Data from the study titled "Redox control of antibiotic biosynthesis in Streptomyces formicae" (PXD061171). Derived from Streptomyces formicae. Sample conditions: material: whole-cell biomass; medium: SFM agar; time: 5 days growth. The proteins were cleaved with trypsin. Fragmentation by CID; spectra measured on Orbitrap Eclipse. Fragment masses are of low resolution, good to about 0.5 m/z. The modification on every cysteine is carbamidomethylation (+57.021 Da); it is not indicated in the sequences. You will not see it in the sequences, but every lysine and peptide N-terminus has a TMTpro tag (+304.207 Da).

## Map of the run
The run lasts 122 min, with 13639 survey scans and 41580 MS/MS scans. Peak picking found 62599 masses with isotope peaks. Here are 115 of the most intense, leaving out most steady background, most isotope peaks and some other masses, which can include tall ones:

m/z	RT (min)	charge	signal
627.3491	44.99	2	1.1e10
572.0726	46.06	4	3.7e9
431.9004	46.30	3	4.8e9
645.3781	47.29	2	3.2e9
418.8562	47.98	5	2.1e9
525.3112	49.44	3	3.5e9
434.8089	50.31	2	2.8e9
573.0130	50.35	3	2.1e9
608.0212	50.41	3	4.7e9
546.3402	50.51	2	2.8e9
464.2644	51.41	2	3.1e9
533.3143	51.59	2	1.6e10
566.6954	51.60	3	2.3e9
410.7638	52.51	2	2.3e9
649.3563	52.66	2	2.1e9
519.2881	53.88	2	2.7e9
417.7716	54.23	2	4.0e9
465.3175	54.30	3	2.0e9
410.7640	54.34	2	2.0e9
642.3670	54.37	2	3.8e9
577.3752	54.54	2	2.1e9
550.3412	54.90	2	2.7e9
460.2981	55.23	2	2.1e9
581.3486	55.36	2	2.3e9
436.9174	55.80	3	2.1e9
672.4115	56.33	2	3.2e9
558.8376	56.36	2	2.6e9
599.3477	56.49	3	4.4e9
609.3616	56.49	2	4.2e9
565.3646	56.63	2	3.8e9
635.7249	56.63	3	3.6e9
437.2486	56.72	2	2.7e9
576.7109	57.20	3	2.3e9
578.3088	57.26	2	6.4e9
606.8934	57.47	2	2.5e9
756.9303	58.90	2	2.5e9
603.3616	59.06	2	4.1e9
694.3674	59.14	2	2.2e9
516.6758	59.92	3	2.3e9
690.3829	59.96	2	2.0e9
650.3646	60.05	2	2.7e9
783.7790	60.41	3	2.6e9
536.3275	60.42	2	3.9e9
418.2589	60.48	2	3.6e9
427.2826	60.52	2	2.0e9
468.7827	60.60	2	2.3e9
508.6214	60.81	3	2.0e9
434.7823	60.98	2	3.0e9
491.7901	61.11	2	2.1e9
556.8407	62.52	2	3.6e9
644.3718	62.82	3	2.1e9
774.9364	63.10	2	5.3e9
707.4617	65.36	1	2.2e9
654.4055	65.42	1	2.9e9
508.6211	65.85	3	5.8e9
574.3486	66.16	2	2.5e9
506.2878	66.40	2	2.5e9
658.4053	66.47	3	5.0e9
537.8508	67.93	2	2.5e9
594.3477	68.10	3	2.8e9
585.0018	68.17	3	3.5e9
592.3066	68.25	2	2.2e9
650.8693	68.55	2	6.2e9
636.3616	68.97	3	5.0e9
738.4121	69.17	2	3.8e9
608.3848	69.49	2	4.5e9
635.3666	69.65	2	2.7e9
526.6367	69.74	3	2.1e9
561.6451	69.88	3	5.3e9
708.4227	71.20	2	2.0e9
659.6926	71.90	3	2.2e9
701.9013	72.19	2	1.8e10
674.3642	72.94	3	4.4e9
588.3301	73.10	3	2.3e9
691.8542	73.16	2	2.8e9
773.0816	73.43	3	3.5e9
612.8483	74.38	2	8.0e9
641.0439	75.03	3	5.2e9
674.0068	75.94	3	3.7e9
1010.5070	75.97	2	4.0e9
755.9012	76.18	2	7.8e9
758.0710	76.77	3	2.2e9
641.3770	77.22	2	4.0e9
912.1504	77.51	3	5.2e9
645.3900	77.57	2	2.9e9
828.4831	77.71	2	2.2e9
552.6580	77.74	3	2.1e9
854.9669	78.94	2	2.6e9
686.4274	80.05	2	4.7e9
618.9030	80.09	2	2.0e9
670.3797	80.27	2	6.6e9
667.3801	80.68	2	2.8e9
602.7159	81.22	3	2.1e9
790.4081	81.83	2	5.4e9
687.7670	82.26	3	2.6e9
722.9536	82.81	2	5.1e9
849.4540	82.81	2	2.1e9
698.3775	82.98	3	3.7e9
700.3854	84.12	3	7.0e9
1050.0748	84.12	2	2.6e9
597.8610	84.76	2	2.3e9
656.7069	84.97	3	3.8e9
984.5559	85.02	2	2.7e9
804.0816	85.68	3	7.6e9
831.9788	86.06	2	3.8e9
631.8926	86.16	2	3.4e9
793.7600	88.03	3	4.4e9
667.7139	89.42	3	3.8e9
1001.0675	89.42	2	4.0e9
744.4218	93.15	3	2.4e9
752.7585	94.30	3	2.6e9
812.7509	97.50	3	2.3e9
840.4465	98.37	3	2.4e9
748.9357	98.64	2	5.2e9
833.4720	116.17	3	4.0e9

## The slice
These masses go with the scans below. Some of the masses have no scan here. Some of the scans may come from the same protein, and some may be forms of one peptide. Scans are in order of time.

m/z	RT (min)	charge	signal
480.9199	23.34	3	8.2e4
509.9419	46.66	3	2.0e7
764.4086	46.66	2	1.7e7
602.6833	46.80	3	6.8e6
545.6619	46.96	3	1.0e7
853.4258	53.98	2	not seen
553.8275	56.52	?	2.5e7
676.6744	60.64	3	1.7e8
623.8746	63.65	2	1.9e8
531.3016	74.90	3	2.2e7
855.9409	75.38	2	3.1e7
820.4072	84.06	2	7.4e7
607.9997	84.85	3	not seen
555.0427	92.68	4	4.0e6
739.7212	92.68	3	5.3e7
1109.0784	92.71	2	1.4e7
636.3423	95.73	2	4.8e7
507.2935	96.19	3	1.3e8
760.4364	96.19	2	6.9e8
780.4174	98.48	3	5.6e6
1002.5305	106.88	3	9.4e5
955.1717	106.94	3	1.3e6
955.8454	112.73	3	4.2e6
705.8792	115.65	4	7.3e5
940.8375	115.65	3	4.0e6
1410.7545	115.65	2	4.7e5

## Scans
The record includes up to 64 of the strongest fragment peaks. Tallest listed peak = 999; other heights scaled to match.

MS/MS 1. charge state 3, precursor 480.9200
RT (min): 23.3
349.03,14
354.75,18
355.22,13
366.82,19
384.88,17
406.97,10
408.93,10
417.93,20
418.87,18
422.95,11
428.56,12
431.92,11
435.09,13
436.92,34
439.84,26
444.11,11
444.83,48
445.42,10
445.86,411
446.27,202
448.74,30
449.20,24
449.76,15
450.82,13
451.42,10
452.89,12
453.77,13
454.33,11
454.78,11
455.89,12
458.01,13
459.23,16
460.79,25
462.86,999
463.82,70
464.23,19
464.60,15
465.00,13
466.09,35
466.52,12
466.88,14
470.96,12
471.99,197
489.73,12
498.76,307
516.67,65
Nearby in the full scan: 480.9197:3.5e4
Sequences that fit: none found

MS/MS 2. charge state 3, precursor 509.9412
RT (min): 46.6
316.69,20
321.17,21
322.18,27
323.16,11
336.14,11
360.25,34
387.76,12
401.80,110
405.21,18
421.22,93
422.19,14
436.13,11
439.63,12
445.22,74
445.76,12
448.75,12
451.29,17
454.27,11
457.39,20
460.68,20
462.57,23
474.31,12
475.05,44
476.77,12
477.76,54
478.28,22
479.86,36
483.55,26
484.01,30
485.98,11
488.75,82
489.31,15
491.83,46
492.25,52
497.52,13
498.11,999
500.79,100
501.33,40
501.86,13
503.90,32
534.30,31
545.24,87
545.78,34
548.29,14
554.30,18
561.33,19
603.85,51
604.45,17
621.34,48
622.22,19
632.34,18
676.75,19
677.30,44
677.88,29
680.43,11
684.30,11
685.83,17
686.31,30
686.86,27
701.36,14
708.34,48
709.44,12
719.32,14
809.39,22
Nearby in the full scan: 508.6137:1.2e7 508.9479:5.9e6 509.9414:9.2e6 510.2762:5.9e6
Sequences that fit:
1) AANASTSSLVM(+15.99)R - very likely, 90%
Protein: Fructose-1,6-bisphosphatase (KY5_5173c, A0A291QEP9)
Peak labels:
| m/z | ion |
|---|---|
| 322.18 | y2 |
| 421.22 | y3 |
| 534.30 | y4 |
| 621.34 | y5 |
| 708.34 | y6 |
| 809.39 | y7 |
| 498.11 | b8²⁺ |
| 603.85 | b10²⁺ |
| 401.80 | b6-H2O²⁺ |
| 488.75 | b8-H2O²⁺ |
| 545.24 | b9-H2O²⁺ |
| 422.19 | y3+i |
| 622.22 | y5+i |
| 709.44 | y6+i |

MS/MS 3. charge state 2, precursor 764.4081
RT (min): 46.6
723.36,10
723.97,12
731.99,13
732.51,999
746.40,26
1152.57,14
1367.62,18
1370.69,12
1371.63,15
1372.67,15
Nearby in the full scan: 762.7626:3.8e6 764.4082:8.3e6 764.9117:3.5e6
Sequences that fit:
1) AANASTSSLVM(+15.99)R - toss-up, 60%
2) none of these - toss-up, 40%
Protein: Fructose-1,6-bisphosphatase (KY5_5173c, A0A291QEP9), if the peptide is right
Peak labels: none

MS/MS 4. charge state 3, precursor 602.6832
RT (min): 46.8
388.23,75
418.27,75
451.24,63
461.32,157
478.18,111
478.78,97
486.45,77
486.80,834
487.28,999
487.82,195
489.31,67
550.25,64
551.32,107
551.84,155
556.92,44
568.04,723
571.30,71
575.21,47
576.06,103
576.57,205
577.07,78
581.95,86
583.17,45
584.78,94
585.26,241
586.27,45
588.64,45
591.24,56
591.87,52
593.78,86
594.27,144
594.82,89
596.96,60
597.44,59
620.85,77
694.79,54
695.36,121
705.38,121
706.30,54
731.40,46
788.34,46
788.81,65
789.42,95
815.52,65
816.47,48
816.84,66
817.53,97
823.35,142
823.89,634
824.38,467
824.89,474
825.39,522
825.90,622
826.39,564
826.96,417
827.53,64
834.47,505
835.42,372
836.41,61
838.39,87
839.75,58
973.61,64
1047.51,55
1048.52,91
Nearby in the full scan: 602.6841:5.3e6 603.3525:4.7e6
Sequences that fit:
1) LASEEPPKNGR - near certain, 99%
Protein: non-specific serine/threonine protein kinase (KY5_2389c, A0A291Q7F2)
Peak labels:
| m/z | ion |
|---|---|
| 487.28 | y6²⁺ |
| 551.32 | y7²⁺ |
| 695.36 | y10²⁺ |
| 418.27 | b1 |
| 489.31 | b2 |
| 576.57 | b3 |
| 705.38 | b4 |
| 834.47 | b5 |
| 461.32 | a2 |
| 706.30 | b4+i |

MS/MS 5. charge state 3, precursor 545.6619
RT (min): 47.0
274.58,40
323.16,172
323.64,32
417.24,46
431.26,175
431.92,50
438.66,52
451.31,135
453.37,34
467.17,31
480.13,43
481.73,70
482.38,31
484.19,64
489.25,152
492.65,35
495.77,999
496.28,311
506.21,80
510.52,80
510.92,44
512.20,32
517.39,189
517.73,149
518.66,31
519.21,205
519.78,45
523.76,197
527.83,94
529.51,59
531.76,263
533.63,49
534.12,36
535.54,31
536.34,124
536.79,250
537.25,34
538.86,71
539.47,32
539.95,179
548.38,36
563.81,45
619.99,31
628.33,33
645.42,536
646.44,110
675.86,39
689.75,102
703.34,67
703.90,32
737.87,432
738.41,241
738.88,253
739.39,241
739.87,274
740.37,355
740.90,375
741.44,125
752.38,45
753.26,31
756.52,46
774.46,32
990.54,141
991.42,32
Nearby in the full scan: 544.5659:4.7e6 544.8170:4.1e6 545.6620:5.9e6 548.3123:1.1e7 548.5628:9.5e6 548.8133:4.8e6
Sequences that fit:
1) RLASEEPPK - very likely, 95%
Protein: non-specific serine/threonine protein kinase (KY5_2389c, A0A291Q7F2)
Peak labels:
| m/z | ion |
|---|---|
| 451.31 | y1 |
| 548.38 | y2 |
| 774.46 | y4 |
| 531.76 | y7²⁺ |
| 431.26 | b5²⁺ |
| 323.16 | b3²⁺ or y3²⁺ |
| 495.77 | y6²⁺ or b6²⁺ |
| 645.42 | y3 or b3 |
| 990.54 | y6 or b6 |
| 539.95 | prec-H2O³⁺ |

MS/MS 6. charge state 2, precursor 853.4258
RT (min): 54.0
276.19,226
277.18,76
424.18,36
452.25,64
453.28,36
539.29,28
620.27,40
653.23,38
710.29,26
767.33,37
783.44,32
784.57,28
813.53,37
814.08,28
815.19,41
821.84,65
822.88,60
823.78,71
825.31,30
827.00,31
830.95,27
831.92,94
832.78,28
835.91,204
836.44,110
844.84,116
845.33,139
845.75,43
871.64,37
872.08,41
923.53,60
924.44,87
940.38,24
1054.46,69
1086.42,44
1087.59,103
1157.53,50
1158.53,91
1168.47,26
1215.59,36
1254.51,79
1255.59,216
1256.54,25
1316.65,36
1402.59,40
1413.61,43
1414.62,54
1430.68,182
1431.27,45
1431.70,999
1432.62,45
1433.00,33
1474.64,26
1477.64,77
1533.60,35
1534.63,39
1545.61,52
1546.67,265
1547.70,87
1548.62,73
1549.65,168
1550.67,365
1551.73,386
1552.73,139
Sequences that fit:
1) FSNGGGVYAGTDTR - very likely, 90%
Protein: non-specific serine/threonine protein kinase (KY5_2389c, A0A291Q7F2)
Peak labels:
| m/z | ion |
|---|---|
| 276.19 | y2 |
| 620.27 | y6 |
| 783.44 | y7 |
| 1254.51 | y13 |
| 452.25 | b1 |
| 539.29 | b2 |
| 653.23 | b3 |
| 710.29 | b4 |
| 767.33 | b5 |
| 923.53 | b7 |
| 1086.42 | b8 |
| 1157.53 | b9 |
| 1430.68 | b12 |
| 1413.61 | b12-NH3 |
| 424.18 | a1 |
| 845.33 | prec-NH3²⁺ |

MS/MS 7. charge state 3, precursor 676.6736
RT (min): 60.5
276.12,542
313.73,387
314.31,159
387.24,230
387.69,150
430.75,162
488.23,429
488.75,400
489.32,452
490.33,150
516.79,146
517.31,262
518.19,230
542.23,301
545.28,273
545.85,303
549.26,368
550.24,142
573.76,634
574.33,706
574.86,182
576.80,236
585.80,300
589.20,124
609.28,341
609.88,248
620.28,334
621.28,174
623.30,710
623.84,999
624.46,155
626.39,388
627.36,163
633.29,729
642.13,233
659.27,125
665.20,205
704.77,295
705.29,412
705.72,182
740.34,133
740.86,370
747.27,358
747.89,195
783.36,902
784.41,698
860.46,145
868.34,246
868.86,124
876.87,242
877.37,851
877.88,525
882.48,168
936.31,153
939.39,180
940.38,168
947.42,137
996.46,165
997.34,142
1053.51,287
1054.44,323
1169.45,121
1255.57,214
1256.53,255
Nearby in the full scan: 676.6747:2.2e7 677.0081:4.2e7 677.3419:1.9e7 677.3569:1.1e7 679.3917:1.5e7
Against scan 6, this peptide measures about 322.16 Da heavier. Recurring here: that scan's y2, y6 and y7.
Sequences that fit:
1) ALHFSN(+0.98)GGGVYAGTDTR - near certain, 98%
Protein: non-specific serine/threonine protein kinase (KY5_2389c, A0A291Q7F2)
Peak labels:
| m/z | ion |
|---|---|
| 276.12 | y2 |
| 549.26 | y5 |
| 620.28 | y6 |
| 783.36 | y7 |
| 882.48 | y8 |
| 939.39 | y9 |
| 996.46 | y10 |
| 1053.51 | y11 |
| 1255.57 | y13 |
| 489.32 | b2 |
| 626.39 | b3 |
| 313.73 | b3²⁺ |
| 387.24 | b4²⁺ |
| 860.46 | b5 |
| 430.75 | b5²⁺ |
| 488.23 | b6²⁺ |
| 516.79 | b7²⁺ |
| 545.28 | b8²⁺ |
| 573.76 | b9²⁺ |
| 623.30 | b10²⁺ |
| 705.29 | b11²⁺ |
| 740.86 | b12²⁺ |
| 877.37 | b15²⁺ |
| 490.33 | b2+i |
| 550.24 | y5+i |
| 621.28 | y6+i |
| 627.36 | b3+i |

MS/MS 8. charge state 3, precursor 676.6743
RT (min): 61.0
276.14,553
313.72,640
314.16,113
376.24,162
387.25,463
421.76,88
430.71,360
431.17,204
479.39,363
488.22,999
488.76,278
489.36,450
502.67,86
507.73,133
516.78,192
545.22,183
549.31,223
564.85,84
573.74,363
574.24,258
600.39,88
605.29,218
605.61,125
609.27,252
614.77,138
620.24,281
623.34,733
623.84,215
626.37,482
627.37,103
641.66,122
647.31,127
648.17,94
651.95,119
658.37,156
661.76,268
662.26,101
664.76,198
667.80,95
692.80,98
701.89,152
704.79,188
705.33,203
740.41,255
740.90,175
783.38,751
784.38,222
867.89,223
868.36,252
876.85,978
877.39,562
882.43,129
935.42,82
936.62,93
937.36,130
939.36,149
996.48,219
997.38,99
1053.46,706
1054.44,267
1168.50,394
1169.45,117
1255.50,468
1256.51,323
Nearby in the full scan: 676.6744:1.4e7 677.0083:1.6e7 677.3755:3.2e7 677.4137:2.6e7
The same precursor as scan 7. Shared peaks include that scan's y5, y6, y7, y8, y9, y10, y11 and y13.
Sequences that fit:
1) ALHFSN(+0.98)GGGVYAGTDTR - near certain, 98%
Protein: non-specific serine/threonine protein kinase (KY5_2389c, A0A291Q7F2)
Peak labels:
| m/z | ion |
|---|---|
| 276.14 | y2 |
| 549.31 | y5 |
| 620.24 | y6 |
| 783.38 | y7 |
| 882.43 | y8 |
| 939.36 | y9 |
| 996.48 | y10 |
| 1053.46 | y11 |
| 1168.50 | y12 |
| 1255.50 | y13 |
| 701.89 | y14²⁺ |
| 376.24 | b1 |
| 626.37 | b3 |
| 313.72 | b3²⁺ |
| 387.25 | b4²⁺ |
| 430.71 | b5²⁺ |
| 488.22 | b6²⁺ |
| 516.78 | b7²⁺ |
| 545.22 | b8²⁺ |
| 573.74 | b9²⁺ |
| 623.34 | b10²⁺ |
| 705.33 | b11²⁺ |
| 740.41 | b12²⁺ |
| 876.85 | b15²⁺ |
| 692.80 | y14-H2O²⁺ |
| 564.85 | b9-H2O²⁺ |
| 867.89 | b15-H2O²⁺ |
| 627.37 | b3+i |
| 784.38 | y7+i |
| 997.38 | y10+i |
| 1054.44 | y11+i |
| 1169.45 | y12+i |
| 1256.51 | y13+i |

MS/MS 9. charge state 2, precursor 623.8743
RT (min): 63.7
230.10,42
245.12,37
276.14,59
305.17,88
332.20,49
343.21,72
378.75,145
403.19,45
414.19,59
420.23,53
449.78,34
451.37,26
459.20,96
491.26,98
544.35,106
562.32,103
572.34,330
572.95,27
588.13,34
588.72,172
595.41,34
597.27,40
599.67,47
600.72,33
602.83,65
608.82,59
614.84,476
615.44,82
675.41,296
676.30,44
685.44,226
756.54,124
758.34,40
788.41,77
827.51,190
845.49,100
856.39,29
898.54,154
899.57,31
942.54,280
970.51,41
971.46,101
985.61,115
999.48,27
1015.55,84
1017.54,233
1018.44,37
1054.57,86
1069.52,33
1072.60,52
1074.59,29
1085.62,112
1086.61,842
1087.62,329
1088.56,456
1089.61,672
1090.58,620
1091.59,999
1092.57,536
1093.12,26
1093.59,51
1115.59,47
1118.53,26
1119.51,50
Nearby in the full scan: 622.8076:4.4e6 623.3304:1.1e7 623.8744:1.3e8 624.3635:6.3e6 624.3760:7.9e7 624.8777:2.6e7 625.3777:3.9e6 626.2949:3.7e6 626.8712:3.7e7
Sequences that fit:
1) PGILAAASSR - near certain, 99%
Protein: non-specific serine/threonine protein kinase (KY5_2389c, A0A291Q7F2)
Peak labels:
| m/z | ion |
|---|---|
| 420.23 | y4 |
| 491.26 | y5 |
| 562.32 | y6 |
| 675.41 | y7 |
| 788.41 | y8 |
| 845.49 | y9 |
| 459.20 | b2 |
| 572.34 | b3 |
| 685.44 | b4 |
| 756.54 | b5 |
| 827.51 | b6 |
| 898.54 | b7 |
| 985.61 | b8 |
| 1072.60 | b9 |
| 245.12 | y2-NH3 |
| 332.20 | y3-NH3 |
| 403.19 | y4-NH3 |
| 1054.57 | b9-H2O |
| 544.35 | a3 |
| 614.84 | prec-H2O²⁺ |
| 676.30 | y7+i |
| 899.57 | b7+i |

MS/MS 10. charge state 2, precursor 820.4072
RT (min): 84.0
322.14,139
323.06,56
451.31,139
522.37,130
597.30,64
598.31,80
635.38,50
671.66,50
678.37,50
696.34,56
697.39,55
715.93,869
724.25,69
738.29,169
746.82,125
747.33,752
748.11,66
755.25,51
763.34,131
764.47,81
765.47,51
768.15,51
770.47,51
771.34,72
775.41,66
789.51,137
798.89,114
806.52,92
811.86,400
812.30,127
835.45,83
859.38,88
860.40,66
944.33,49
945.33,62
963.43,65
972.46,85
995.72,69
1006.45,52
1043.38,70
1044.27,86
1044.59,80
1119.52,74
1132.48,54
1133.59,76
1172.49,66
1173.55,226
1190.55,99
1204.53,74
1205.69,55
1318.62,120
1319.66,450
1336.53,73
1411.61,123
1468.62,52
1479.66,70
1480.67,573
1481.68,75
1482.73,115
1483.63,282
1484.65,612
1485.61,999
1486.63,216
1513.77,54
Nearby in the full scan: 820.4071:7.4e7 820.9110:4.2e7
Sequences that fit:
1) YEVYCLADRF - likely, 80%
2) none of these - long shot, 20%
Protein: non-specific serine/threonine protein kinase (KY5_2389c, A0A291Q7F2), if the peptide is right
Peak labels:
| m/z | ion |
|---|---|
| 322.14 | y2 |
| 944.33 | y7 |
| 1043.38 | y8 |
| 522.37 | y8²⁺ |
| 1172.49 | y9 |
| 597.30 | b2 |
| 696.34 | b3 |
| 859.38 | b4 |
| 1132.48 | b6 |
| 1318.62 | b8 |
| 763.34 | y6-H2O |
| 678.37 | b3-H2O |
| 812.30 | prec-NH3²⁺ |
| 764.47 | y6-H2O+i |

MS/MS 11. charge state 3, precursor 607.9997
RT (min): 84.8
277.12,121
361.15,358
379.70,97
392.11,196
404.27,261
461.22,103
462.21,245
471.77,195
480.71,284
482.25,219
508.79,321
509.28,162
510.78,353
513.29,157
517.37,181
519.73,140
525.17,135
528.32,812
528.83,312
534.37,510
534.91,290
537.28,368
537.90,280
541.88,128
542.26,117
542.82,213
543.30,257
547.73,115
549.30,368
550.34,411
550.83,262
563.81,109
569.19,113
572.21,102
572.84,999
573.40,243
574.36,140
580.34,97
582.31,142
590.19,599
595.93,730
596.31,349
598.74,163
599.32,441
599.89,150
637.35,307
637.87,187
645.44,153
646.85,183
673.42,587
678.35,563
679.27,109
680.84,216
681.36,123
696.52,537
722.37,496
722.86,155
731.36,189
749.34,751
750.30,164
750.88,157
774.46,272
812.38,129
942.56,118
Sequences that fit:
1) VGLALDSLAESTGER - very likely, 90%
Protein: non-specific serine/threonine protein kinase (KY5_2389c, A0A291Q7F2)
Peak labels:
| m/z | ion |
|---|---|
| 361.15 | y3 |
| 462.21 | y4 |
| 549.30 | y5 |
| 678.35 | y6 |
| 749.34 | y7 |
| 404.27 | b1 |
| 461.22 | b2 |
| 645.44 | b4 |
| 480.71 | b7²⁺ |
| 537.28 | b8²⁺ |
| 572.84 | b9²⁺ |
| 637.35 | b10²⁺ |
| 528.32 | b8-H2O²⁺ |
| 722.37 | b12-H2O²⁺ |
| 681.36 | y13²⁺ or b11²⁺ |
| 731.36 | b12²⁺ or y7-H2O |
| 679.27 | y6+i |
| 750.30 | y7+i |

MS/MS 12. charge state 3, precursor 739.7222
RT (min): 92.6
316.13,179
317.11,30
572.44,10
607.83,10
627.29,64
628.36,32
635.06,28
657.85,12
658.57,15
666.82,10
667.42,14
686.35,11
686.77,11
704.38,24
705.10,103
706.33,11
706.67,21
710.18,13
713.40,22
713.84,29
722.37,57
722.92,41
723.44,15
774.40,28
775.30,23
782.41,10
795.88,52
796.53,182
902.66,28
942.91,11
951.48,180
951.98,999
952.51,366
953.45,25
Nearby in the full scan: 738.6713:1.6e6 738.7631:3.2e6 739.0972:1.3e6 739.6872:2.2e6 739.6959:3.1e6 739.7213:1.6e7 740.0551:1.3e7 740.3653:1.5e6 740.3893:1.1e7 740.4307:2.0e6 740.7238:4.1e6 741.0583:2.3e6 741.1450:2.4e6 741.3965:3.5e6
Sequences that fit:
1) AAHFAQVIATEFPDVPAE - very likely, 90%
Protein: non-specific serine/threonine protein kinase (KY5_2389c, A0A291Q7F2)
Peak labels:
| m/z | ion |
|---|---|
| 316.13 | y3 |
| 627.29 | y6 |
| 774.40 | y7 |
| 722.37 | b11²⁺ |
| 795.88 | b12²⁺ |
| 951.98 | b15²⁺ |
| 628.36 | y6+i |

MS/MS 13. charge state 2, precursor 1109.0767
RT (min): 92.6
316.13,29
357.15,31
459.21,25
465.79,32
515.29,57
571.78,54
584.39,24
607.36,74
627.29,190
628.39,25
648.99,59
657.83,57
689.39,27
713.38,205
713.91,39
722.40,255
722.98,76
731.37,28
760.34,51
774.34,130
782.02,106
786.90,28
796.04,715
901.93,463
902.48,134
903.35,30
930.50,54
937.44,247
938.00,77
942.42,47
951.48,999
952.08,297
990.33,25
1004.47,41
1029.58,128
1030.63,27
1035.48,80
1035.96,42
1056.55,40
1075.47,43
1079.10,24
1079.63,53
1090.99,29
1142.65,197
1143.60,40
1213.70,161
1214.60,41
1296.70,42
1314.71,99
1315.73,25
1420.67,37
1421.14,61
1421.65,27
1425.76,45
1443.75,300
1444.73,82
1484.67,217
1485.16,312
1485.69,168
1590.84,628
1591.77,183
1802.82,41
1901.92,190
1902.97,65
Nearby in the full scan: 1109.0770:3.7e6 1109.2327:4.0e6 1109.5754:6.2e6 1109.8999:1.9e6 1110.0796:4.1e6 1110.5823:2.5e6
The same neutral mass as scan 12, in a different charge state and at about the same time. Shared peaks include scan 12's b11²⁺, b12²⁺, b15²⁺, y3, y6 and y7.
Sequences that fit:
1) AAHFAQVIATEFPDVPAE - near certain, 99%
Protein: non-specific serine/threonine protein kinase (KY5_2389c, A0A291Q7F2)
Peak labels:
| m/z | ion |
|---|---|
| 316.13 | y3 |
| 627.29 | y6 |
| 774.34 | y7 |
| 903.35 | y8 |
| 1004.47 | y9 |
| 1075.47 | y10 |
| 584.39 | b3 |
| 731.37 | b4 |
| 930.50 | b6 |
| 1029.58 | b7 |
| 1142.65 | b8 |
| 1213.70 | b9 |
| 607.36 | b9²⁺ |
| 1314.71 | b10 |
| 657.83 | b10²⁺ |
| 1443.75 | b11 |
| 722.40 | b11²⁺ |
| 1590.84 | b12 |
| 796.04 | b12²⁺ |
| 1802.82 | b14 |
| 901.93 | b14²⁺ |
| 1901.92 | b15 |
| 951.48 | b15²⁺ |
| 1035.48 | b17²⁺ |
| 713.38 | b4-H2O |
| 1296.70 | b10-H2O |
| 1425.76 | b11-H2O |
| 902.48 | a6 |
| 628.39 | y6+i |
| 1030.63 | b7+i |
| 1143.60 | b8+i |
| 1214.60 | b9+i |
| 1315.73 | b10+i |
| 1444.73 | b11+i |
| 1591.77 | b12+i |
| 1902.97 | b15+i |

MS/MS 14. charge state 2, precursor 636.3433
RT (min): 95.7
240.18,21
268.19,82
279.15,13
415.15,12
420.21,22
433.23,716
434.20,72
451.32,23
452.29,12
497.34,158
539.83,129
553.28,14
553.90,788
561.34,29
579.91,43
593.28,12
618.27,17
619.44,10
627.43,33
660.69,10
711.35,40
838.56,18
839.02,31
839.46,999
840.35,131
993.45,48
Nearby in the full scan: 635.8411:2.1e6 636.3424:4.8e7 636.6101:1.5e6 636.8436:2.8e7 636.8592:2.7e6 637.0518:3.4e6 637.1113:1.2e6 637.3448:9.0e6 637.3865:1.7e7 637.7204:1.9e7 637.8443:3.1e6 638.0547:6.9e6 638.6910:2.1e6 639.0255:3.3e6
Sequences that fit:
1) FCVQPGLF - near certain, 99%
Protein: non-specific serine/threonine protein kinase (KY5_2389c, A0A291Q7F2)
Peak labels:
| m/z | ion |
|---|---|
| 279.15 | y2 |
| 433.23 | y4 |
| 561.34 | y5 |
| 711.35 | b3 |
| 839.46 | b4 |
| 993.45 | b6 |
| 627.43 | prec-H2O²⁺ |
| 434.20 | y4+i |
| 840.35 | b4+i |

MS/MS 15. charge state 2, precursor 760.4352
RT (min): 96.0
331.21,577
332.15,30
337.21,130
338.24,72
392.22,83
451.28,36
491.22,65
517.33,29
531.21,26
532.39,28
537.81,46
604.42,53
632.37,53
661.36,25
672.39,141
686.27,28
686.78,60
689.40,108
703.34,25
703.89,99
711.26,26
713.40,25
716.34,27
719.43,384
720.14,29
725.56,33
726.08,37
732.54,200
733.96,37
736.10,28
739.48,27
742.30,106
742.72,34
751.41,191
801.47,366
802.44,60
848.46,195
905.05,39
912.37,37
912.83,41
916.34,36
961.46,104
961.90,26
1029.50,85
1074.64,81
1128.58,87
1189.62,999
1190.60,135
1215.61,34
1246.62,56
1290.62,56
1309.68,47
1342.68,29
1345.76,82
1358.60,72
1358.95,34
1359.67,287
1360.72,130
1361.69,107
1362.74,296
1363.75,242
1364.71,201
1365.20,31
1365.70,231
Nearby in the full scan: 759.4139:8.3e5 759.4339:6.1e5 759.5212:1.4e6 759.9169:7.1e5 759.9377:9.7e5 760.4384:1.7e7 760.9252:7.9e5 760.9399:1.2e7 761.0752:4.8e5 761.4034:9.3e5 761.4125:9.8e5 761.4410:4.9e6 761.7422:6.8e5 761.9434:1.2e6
Sequences that fit:
1) SVLDEIIDGVR - near certain, 99%
Protein: Indole-3-glycerol phosphate synthase (trpC, A0A291Q6C1)
Peak labels:
| m/z | ion |
|---|---|
| 331.21 | y3 |
| 672.39 | y6 |
| 801.47 | y7 |
| 1029.50 | y9 |
| 1128.58 | y10 |
| 392.22 | b1 |
| 491.22 | b2 |
| 604.42 | b3 |
| 719.43 | b4 |
| 848.46 | b5 |
| 961.46 | b6 |
| 1074.64 | b7 |
| 1189.62 | b8 |
| 1246.62 | b9 |
| 1345.76 | b10 |
| 751.41 | prec-H2O²⁺ |
| 802.44 | y7+i |
| 1190.60 | b8+i |

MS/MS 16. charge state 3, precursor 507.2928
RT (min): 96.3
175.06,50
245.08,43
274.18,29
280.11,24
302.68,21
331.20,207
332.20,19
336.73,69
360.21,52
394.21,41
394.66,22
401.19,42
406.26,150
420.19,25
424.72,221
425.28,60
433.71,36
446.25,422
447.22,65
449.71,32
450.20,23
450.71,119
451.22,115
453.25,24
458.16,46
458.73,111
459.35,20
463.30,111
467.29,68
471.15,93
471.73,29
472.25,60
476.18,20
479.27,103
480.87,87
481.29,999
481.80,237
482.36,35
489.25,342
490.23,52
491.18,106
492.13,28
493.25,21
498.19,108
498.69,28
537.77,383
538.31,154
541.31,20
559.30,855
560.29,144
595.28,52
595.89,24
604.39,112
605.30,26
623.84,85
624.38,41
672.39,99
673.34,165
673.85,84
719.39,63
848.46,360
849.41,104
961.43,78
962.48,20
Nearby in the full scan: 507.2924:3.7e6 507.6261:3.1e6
Same neutral mass as scan 15, in a different charge state and at about the same time. Recurring here: that scan's b2, b3, b4, b5, y3 and y6.
Sequences that fit:
1) SVLDEIIDGVR - near certain, 99%
Protein: Indole-3-glycerol phosphate synthase (trpC, A0A291Q6C1)
Peak labels:
| m/z | ion |
|---|---|
| 175.06 | y1 |
| 274.18 | y2 |
| 331.20 | y3 |
| 446.25 | y4 |
| 559.30 | y5 |
| 280.11 | y5²⁺ |
| 672.39 | y6 |
| 336.73 | y6²⁺ |
| 401.19 | y7²⁺ |
| 458.73 | y8²⁺ |
| 491.18 | b2 |
| 604.39 | b3 |
| 719.39 | b4 |
| 848.46 | b5 |
| 424.72 | b5²⁺ |
| 481.29 | b6²⁺ |
| 537.77 | b7²⁺ |
| 595.28 | b8²⁺ |
| 623.84 | b9²⁺ |
| 673.34 | b10²⁺ |
| 541.31 | y5-H2O |
| 463.30 | a2 |
| 447.22 | y4+i |
| 492.13 | b2+i |
| 560.29 | y5+i |
| 605.30 | b3+i |
| 849.41 | b5+i |

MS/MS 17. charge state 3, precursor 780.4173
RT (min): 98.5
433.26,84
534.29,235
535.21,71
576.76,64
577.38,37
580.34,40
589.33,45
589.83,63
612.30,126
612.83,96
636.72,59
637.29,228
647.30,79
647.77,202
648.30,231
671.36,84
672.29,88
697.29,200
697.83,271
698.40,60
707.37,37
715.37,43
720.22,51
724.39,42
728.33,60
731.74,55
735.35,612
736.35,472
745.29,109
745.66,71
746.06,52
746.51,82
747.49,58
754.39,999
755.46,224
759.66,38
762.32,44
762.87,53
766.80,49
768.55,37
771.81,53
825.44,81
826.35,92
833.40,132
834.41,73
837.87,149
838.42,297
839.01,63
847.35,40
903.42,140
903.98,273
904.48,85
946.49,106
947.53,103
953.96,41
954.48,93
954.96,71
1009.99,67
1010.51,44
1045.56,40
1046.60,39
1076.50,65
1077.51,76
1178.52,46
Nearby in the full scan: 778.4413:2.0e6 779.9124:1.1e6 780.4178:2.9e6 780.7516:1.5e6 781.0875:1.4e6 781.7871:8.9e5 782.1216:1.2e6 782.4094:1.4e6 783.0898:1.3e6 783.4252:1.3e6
Sequences that fit:
1) LAADYEAGGAAVISVLTEER - very likely, 90%
Protein: Indole-3-glycerol phosphate synthase (trpC, A0A291Q6C1)
Peak labels:
| m/z | ion |
|---|---|
| 433.26 | y3 |
| 534.29 | y4 |
| 647.30 | y5 |
| 833.40 | y7 |
| 946.49 | y8 |
| 1045.56 | y9 |
| 838.42 | b5 |
| 612.30 | b10²⁺ |
| 648.30 | b11²⁺ |
| 697.83 | b12²⁺ |
| 754.39 | b13²⁺ |
| 903.98 | b16²⁺ |
| 954.48 | b17²⁺ |
| 728.33 | y6-H2O |
| 1077.51 | b8-H2O |
| 535.21 | y4+i |
| 834.41 | y7+i |

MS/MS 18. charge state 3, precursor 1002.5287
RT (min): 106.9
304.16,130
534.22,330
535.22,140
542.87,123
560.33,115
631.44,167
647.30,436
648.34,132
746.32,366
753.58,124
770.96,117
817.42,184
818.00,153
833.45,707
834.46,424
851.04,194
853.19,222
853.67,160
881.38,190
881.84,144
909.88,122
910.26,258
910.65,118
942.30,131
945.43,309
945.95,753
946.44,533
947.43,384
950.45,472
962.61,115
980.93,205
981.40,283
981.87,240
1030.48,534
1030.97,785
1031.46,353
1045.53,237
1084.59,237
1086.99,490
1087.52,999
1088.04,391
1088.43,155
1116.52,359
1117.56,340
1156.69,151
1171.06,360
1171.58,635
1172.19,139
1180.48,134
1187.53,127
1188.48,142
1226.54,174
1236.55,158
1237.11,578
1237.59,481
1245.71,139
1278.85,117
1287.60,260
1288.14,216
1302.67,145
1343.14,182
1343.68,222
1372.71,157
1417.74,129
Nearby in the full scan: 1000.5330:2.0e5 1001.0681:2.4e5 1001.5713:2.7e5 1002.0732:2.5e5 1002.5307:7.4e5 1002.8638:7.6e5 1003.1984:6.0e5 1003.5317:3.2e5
Compared with scan 17, this peptide measures about 666.33 Da heavier. Shared peaks include scan 17's y4, y5, y7, y8 and y9. Shifted by that mass, divided by the ion's charge: scan 17's b10²⁺ to 945.95 (b18²⁺ here), b11²⁺ to 981.40 (b19²⁺ here), b12²⁺ to 1030.97 (b20²⁺ here), b13²⁺ to 1087.52 (b21²⁺ here), b16²⁺ to 1237.11 (b24²⁺ here).
Sequences that fit:
1) AAIADPAGLAADYEAGGAAVISVLTEER - near certain, 99%
Protein: Indole-3-glycerol phosphate synthase (trpC, A0A291Q6C1)
Peak labels:
| m/z | ion |
|---|---|
| 304.16 | y2 |
| 534.22 | y4 |
| 647.30 | y5 |
| 833.45 | y7 |
| 946.44 | y8 |
| 1045.53 | y9 |
| 1116.52 | y10 |
| 1187.53 | y11 |
| 1372.71 | y14 |
| 1188.48 | y24²⁺ |
| 560.33 | b3 |
| 631.44 | b4 |
| 1084.59 | b9 |
| 542.87 | b9²⁺ |
| 817.42 | b14²⁺ |
| 853.19 | b15²⁺ |
| 909.88 | b17²⁺ |
| 945.95 | b18²⁺ |
| 981.40 | b19²⁺ |
| 1030.97 | b20²⁺ |
| 1087.52 | b21²⁺ |
| 1237.11 | b24²⁺ |
| 1287.60 | b25²⁺ |
| 1171.06 | b23-H2O²⁺ |
| 746.32 | y6 or b5 |
| 881.38 | b16²⁺ or y17-H2O²⁺ |
| 1226.54 | b11 or y12-H2O |
| 535.22 | y4+i |
| 648.34 | y5+i |
| 834.46 | y7+i |
| 947.43 | y8+i |

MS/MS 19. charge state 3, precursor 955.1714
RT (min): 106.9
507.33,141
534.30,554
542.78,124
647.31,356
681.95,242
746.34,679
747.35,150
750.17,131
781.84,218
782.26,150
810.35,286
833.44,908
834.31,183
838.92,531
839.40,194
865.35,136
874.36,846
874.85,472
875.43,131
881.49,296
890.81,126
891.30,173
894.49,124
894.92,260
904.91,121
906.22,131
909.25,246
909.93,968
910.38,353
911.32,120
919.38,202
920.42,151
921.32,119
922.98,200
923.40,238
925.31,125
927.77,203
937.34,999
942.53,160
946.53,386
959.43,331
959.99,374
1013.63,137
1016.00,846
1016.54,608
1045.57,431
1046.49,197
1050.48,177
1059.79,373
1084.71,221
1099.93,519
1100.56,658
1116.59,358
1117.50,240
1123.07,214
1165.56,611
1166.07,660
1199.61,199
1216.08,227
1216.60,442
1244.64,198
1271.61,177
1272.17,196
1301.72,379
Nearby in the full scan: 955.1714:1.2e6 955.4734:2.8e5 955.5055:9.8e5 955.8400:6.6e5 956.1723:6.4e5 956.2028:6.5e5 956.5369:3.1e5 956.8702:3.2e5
Against scan 18, the neutral mass is about 142.07 Da lighter. Recurring here: that scan's y4, y5, y7, y8, y9 and y10. Moved by the same mass, divided by the ion's charge: scan 18's b9 to 942.53 (b7 here), b15²⁺ to 781.84 (b13²⁺ here), b17²⁺ to 838.92 (b15²⁺ here), b19²⁺ to 909.93 (b17²⁺ here), b20²⁺ to 959.99 (b18²⁺ here).
Sequences that fit:
1) IADPAGLAADYEAGGAAVISVLTEER - near certain, 99%
Protein: Indole-3-glycerol phosphate synthase (trpC, A0A291Q6C1)
Peak labels:
| m/z | ion |
|---|---|
| 534.30 | y4 |
| 647.31 | y5 |
| 746.34 | y6 |
| 833.44 | y7 |
| 946.53 | y8 |
| 1045.57 | y9 |
| 1116.59 | y10 |
| 1244.64 | y12 |
| 1301.72 | y13 |
| 942.53 | b7 |
| 1013.63 | b8 |
| 1084.71 | b9 |
| 1199.61 | b10 |
| 781.84 | b13²⁺ |
| 810.35 | b14²⁺ |
| 838.92 | b15²⁺ |
| 874.36 | b16²⁺ |
| 909.93 | b17²⁺ |
| 959.99 | b18²⁺ |
| 1016.00 | b19²⁺ |
| 1059.79 | b20²⁺ |
| 1166.07 | b22²⁺ |
| 1216.60 | b23²⁺ |
| 747.35 | y6+i |
| 834.31 | y7+i |
| 1117.50 | y10+i |

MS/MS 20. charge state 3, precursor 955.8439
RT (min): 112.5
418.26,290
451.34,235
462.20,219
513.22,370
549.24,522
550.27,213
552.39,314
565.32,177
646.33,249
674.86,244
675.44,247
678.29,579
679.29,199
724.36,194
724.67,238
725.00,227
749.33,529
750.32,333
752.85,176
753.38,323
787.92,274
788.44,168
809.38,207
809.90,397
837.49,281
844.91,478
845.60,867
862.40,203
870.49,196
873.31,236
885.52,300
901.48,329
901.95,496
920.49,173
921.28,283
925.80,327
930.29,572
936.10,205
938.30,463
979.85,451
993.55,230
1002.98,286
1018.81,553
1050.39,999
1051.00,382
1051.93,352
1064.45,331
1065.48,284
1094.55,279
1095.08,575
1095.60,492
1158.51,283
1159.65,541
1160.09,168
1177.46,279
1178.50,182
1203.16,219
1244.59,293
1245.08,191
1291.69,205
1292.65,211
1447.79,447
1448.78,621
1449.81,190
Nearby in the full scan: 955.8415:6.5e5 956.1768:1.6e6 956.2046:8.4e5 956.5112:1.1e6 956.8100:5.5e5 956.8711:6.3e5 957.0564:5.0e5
Relative to scan 11, this peptide measures about 1043.53 Da heavier. The peaks in common include scan 11's y4, y5, y6 and y7. Moved by the same mass, divided by the ion's charge: that scan's b1 to 1447.79 (b12 here), b9²⁺ to 1095.08 (b20²⁺ here).
Sequences that fit:
1) LPSDLYGGLAGVGLALDSLAESTGER - near certain, 99%
Protein: non-specific serine/threonine protein kinase (KY5_2389c, A0A291Q7F2)
Peak labels:
| m/z | ion |
|---|---|
| 462.20 | y4 |
| 549.24 | y5 |
| 678.29 | y6 |
| 749.33 | y7 |
| 862.40 | y8 |
| 1064.45 | y10 |
| 1177.46 | y11 |
| 787.92 | y16²⁺ |
| 1018.81 | y21²⁺ |
| 418.26 | b1 |
| 993.55 | b6 |
| 1291.69 | b10 |
| 646.33 | b10²⁺ |
| 674.86 | b11²⁺ |
| 1447.79 | b12 |
| 753.38 | b13²⁺ |
| 809.90 | b14²⁺ |
| 844.91 | b15²⁺ |
| 901.95 | b16²⁺ |
| 1002.98 | b18²⁺ |
| 1095.08 | b20²⁺ |
| 550.27 | y5+i |
| 679.29 | y6+i |
| 750.32 | y7+i |
| 1065.48 | y10+i |
| 1178.50 | y11+i |

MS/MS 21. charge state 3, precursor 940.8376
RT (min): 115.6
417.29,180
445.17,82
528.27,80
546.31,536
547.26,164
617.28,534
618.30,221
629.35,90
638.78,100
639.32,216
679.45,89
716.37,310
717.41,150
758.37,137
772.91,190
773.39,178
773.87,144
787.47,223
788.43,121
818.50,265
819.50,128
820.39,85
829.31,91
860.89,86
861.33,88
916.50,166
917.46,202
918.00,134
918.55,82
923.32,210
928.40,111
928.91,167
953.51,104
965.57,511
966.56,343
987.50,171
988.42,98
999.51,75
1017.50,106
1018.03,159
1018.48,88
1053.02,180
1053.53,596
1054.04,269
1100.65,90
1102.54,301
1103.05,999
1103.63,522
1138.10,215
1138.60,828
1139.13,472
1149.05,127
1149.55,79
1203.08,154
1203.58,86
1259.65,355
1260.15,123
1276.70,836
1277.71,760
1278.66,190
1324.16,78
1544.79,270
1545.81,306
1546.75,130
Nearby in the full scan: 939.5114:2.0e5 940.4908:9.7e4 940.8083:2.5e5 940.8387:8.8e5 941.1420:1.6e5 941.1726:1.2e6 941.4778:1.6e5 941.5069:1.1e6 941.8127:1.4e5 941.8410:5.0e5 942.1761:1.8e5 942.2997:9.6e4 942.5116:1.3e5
Sequences that fit:
1) VIATEFPDVPAEFLAEAVAEIER - near certain, 99%
Protein: non-specific serine/threonine protein kinase (KY5_2389c, A0A291Q7F2)
Peak labels:
| m/z | ion |
|---|---|
| 417.29 | y3 |
| 546.31 | y4 |
| 617.28 | y5 |
| 716.37 | y6 |
| 787.47 | y7 |
| 916.50 | y8 |
| 987.50 | y9 |
| 1100.65 | y10 |
| 1544.79 | y14 |
| 772.91 | y14²⁺ |
| 928.91 | y17²⁺ |
| 818.50 | b5 |
| 965.57 | b6 |
| 1276.70 | b9 |
| 860.89 | b13²⁺ |
| 917.46 | b14²⁺ |
| 953.51 | b15²⁺ |
| 1018.03 | b16²⁺ |
| 1053.53 | b17²⁺ |
| 1103.05 | b18²⁺ |
| 1138.60 | b19²⁺ |
| 1259.65 | b21²⁺ |
| 1324.16 | b22²⁺ |
| 528.27 | y4-H2O |
| 1149.55 | a8 |
| 547.26 | y4+i |
| 618.30 | y5+i |
| 717.41 | y6+i |
| 788.43 | y7+i |
| 819.50 | b5+i |
| 966.56 | b6+i |
| 988.42 | y9+i |
| 1277.71 | b9+i |

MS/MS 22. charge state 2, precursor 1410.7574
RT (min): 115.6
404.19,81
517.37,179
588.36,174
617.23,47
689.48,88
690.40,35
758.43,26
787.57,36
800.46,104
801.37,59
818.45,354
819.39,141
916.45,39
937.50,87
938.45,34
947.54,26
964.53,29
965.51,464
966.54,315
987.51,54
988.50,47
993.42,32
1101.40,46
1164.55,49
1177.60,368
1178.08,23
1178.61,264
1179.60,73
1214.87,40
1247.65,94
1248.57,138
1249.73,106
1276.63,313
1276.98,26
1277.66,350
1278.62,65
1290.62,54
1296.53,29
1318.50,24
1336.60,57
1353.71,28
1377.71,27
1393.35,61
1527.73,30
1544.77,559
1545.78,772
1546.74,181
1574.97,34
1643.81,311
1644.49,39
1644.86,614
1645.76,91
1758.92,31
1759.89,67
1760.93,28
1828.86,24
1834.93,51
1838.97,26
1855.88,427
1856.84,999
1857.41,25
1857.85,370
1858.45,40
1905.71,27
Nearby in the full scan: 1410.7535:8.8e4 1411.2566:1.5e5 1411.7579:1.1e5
The same neutral mass as scan 21, at another charge and at about the same time. Shared peaks include scan 21's b5, b6, b9, y5, y8, y9 and y14.
Sequences that fit:
1) VIATEFPDVPAEFLAEAVAEIER - near certain, 99%
Protein: non-specific serine/threonine protein kinase (KY5_2389c, A0A291Q7F2)
Peak labels:
| m/z | ion |
|---|---|
| 617.23 | y5 |
| 916.45 | y8 |
| 987.51 | y9 |
| 1247.65 | y11 |
| 1544.77 | y14 |
| 1643.81 | y15 |
| 1758.92 | y16 |
| 1855.88 | y17 |
| 404.19 | b1 |
| 517.37 | b2 |
| 588.36 | b3 |
| 689.48 | b4 |
| 818.45 | b5 |
| 965.51 | b6 |
| 1177.60 | b8 |
| 1276.63 | b9 |
| 1527.73 | y14-NH3 |
| 1838.97 | y17-NH3 |
| 800.46 | b5-H2O |
| 947.54 | b6-H2O |
| 937.50 | a6 |
| 1248.57 | a9 |
| 1545.78 | a12 |
| 690.40 | b4+i |
| 801.37 | b5-H2O+i |
| 819.39 | b5+i |
| 966.54 | b6+i |

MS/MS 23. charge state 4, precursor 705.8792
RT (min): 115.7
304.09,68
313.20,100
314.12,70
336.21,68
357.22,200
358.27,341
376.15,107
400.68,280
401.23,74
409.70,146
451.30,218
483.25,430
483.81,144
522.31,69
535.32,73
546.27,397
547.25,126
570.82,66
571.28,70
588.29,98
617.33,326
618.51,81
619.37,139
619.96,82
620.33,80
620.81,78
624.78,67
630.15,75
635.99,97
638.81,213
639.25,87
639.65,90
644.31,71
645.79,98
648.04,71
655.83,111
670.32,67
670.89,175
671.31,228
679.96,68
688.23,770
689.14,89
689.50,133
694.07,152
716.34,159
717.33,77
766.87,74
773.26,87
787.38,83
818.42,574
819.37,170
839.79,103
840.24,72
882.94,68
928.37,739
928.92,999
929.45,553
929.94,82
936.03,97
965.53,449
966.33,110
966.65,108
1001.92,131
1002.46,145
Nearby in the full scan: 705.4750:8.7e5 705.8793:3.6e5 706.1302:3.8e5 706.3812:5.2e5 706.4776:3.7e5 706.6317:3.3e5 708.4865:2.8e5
Same neutral mass as scan 21, in a different charge state and at about the same time. The peaks in common include that scan's b5, b6, y4, y5, y6, y7 and y17²⁺.
Sequences that fit:
1) VIATEFPDVPAEFLAEAVAEIER - near certain, 99%
Protein: non-specific serine/threonine protein kinase (KY5_2389c, A0A291Q7F2)
Peak labels:
| m/z | ion |
|---|---|
| 304.09 | y2 |
| 546.27 | y4 |
| 617.33 | y5 |
| 716.34 | y6 |
| 787.38 | y7 |
| 624.78 | y11²⁺ |
| 928.92 | y17²⁺ |
| 1002.46 | y18²⁺ |
| 588.29 | b3 |
| 689.50 | b4 |
| 818.42 | b5 |
| 965.53 | b6 |
| 483.25 | b6²⁺ |
| 679.96 | y12-H2O²⁺ |
| 547.25 | y4+i |
| 618.51 | y5+i |
| 717.33 | y6+i |
| 819.37 | b5+i |

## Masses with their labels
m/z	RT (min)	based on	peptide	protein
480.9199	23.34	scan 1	unknown	-
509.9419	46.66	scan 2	AANASTSSLVM(+15.99)R	Fructose-1,6-bisphosphatase (A0A291QEP9)
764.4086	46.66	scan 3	AANASTSSLVM(+15.99)R (uncertain)	Fructose-1,6-bisphosphatase (A0A291QEP9), if the peptide is right
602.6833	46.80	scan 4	LASEEPPKNGR	non-specific serine/threonine protein kinase (A0A291Q7F2)
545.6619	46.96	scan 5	RLASEEPPK	non-specific serine/threonine protein kinase (A0A291Q7F2)
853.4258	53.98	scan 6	FSNGGGVYAGTDTR	non-specific serine/threonine protein kinase (A0A291Q7F2)
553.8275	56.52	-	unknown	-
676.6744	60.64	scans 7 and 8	ALHFSN(+0.98)GGGVYAGTDTR	non-specific serine/threonine protein kinase (A0A291Q7F2)
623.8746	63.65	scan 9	PGILAAASSR	non-specific serine/threonine protein kinase (A0A291Q7F2)
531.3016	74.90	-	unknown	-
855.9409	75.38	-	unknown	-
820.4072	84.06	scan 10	YEVYCLADRF (uncertain)	non-specific serine/threonine protein kinase (A0A291Q7F2), if the peptide is right
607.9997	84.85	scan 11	VGLALDSLAESTGER	non-specific serine/threonine protein kinase (A0A291Q7F2)
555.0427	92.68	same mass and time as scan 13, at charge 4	AAHFAQVIATEFPDVPAE	non-specific serine/threonine protein kinase (A0A291Q7F2)
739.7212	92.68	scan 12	AAHFAQVIATEFPDVPAE	non-specific serine/threonine protein kinase (A0A291Q7F2)
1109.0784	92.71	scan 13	AAHFAQVIATEFPDVPAE	non-specific serine/threonine protein kinase (A0A291Q7F2)
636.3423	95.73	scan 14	FCVQPGLF	non-specific serine/threonine protein kinase (A0A291Q7F2)
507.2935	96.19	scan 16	SVLDEIIDGVR	trpC
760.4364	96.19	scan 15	SVLDEIIDGVR	trpC
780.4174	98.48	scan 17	LAADYEAGGAAVISVLTEER	trpC
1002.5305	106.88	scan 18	AAIADPAGLAADYEAGGAAVISVLTEER	trpC
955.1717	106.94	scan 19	IADPAGLAADYEAGGAAVISVLTEER	trpC
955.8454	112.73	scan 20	LPSDLYGGLAGVGLALDSLAESTGER	non-specific serine/threonine protein kinase (A0A291Q7F2)
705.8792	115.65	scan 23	VIATEFPDVPAEFLAEAVAEIER	non-specific serine/threonine protein kinase (A0A291Q7F2)
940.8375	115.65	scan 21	VIATEFPDVPAEFLAEAVAEIER	non-specific serine/threonine protein kinase (A0A291Q7F2)
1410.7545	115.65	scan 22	VIATEFPDVPAEFLAEAVAEIER	non-specific serine/threonine protein kinase (A0A291Q7F2)

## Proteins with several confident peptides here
- Scans 4, 5, 6, 7, 8, 9, 11, 12, 13, 14, 20, 21, 22 and 23: 10 peptides of non-specific serine/threonine protein kinase (KY5_2389c, A0A291Q7F2). These scans cover residues 241-257, 452-480, 653-678, 694-705 and 797-814 of its 910 residues. Scan 10 may belong here too.
- Scans 15, 16, 17, 18 and 19: 4 peptides of Indole-3-glycerol phosphate synthase (trpC, A0A291Q6C1). These scans cover residues 2-12 and 66-93 of its 269 residues.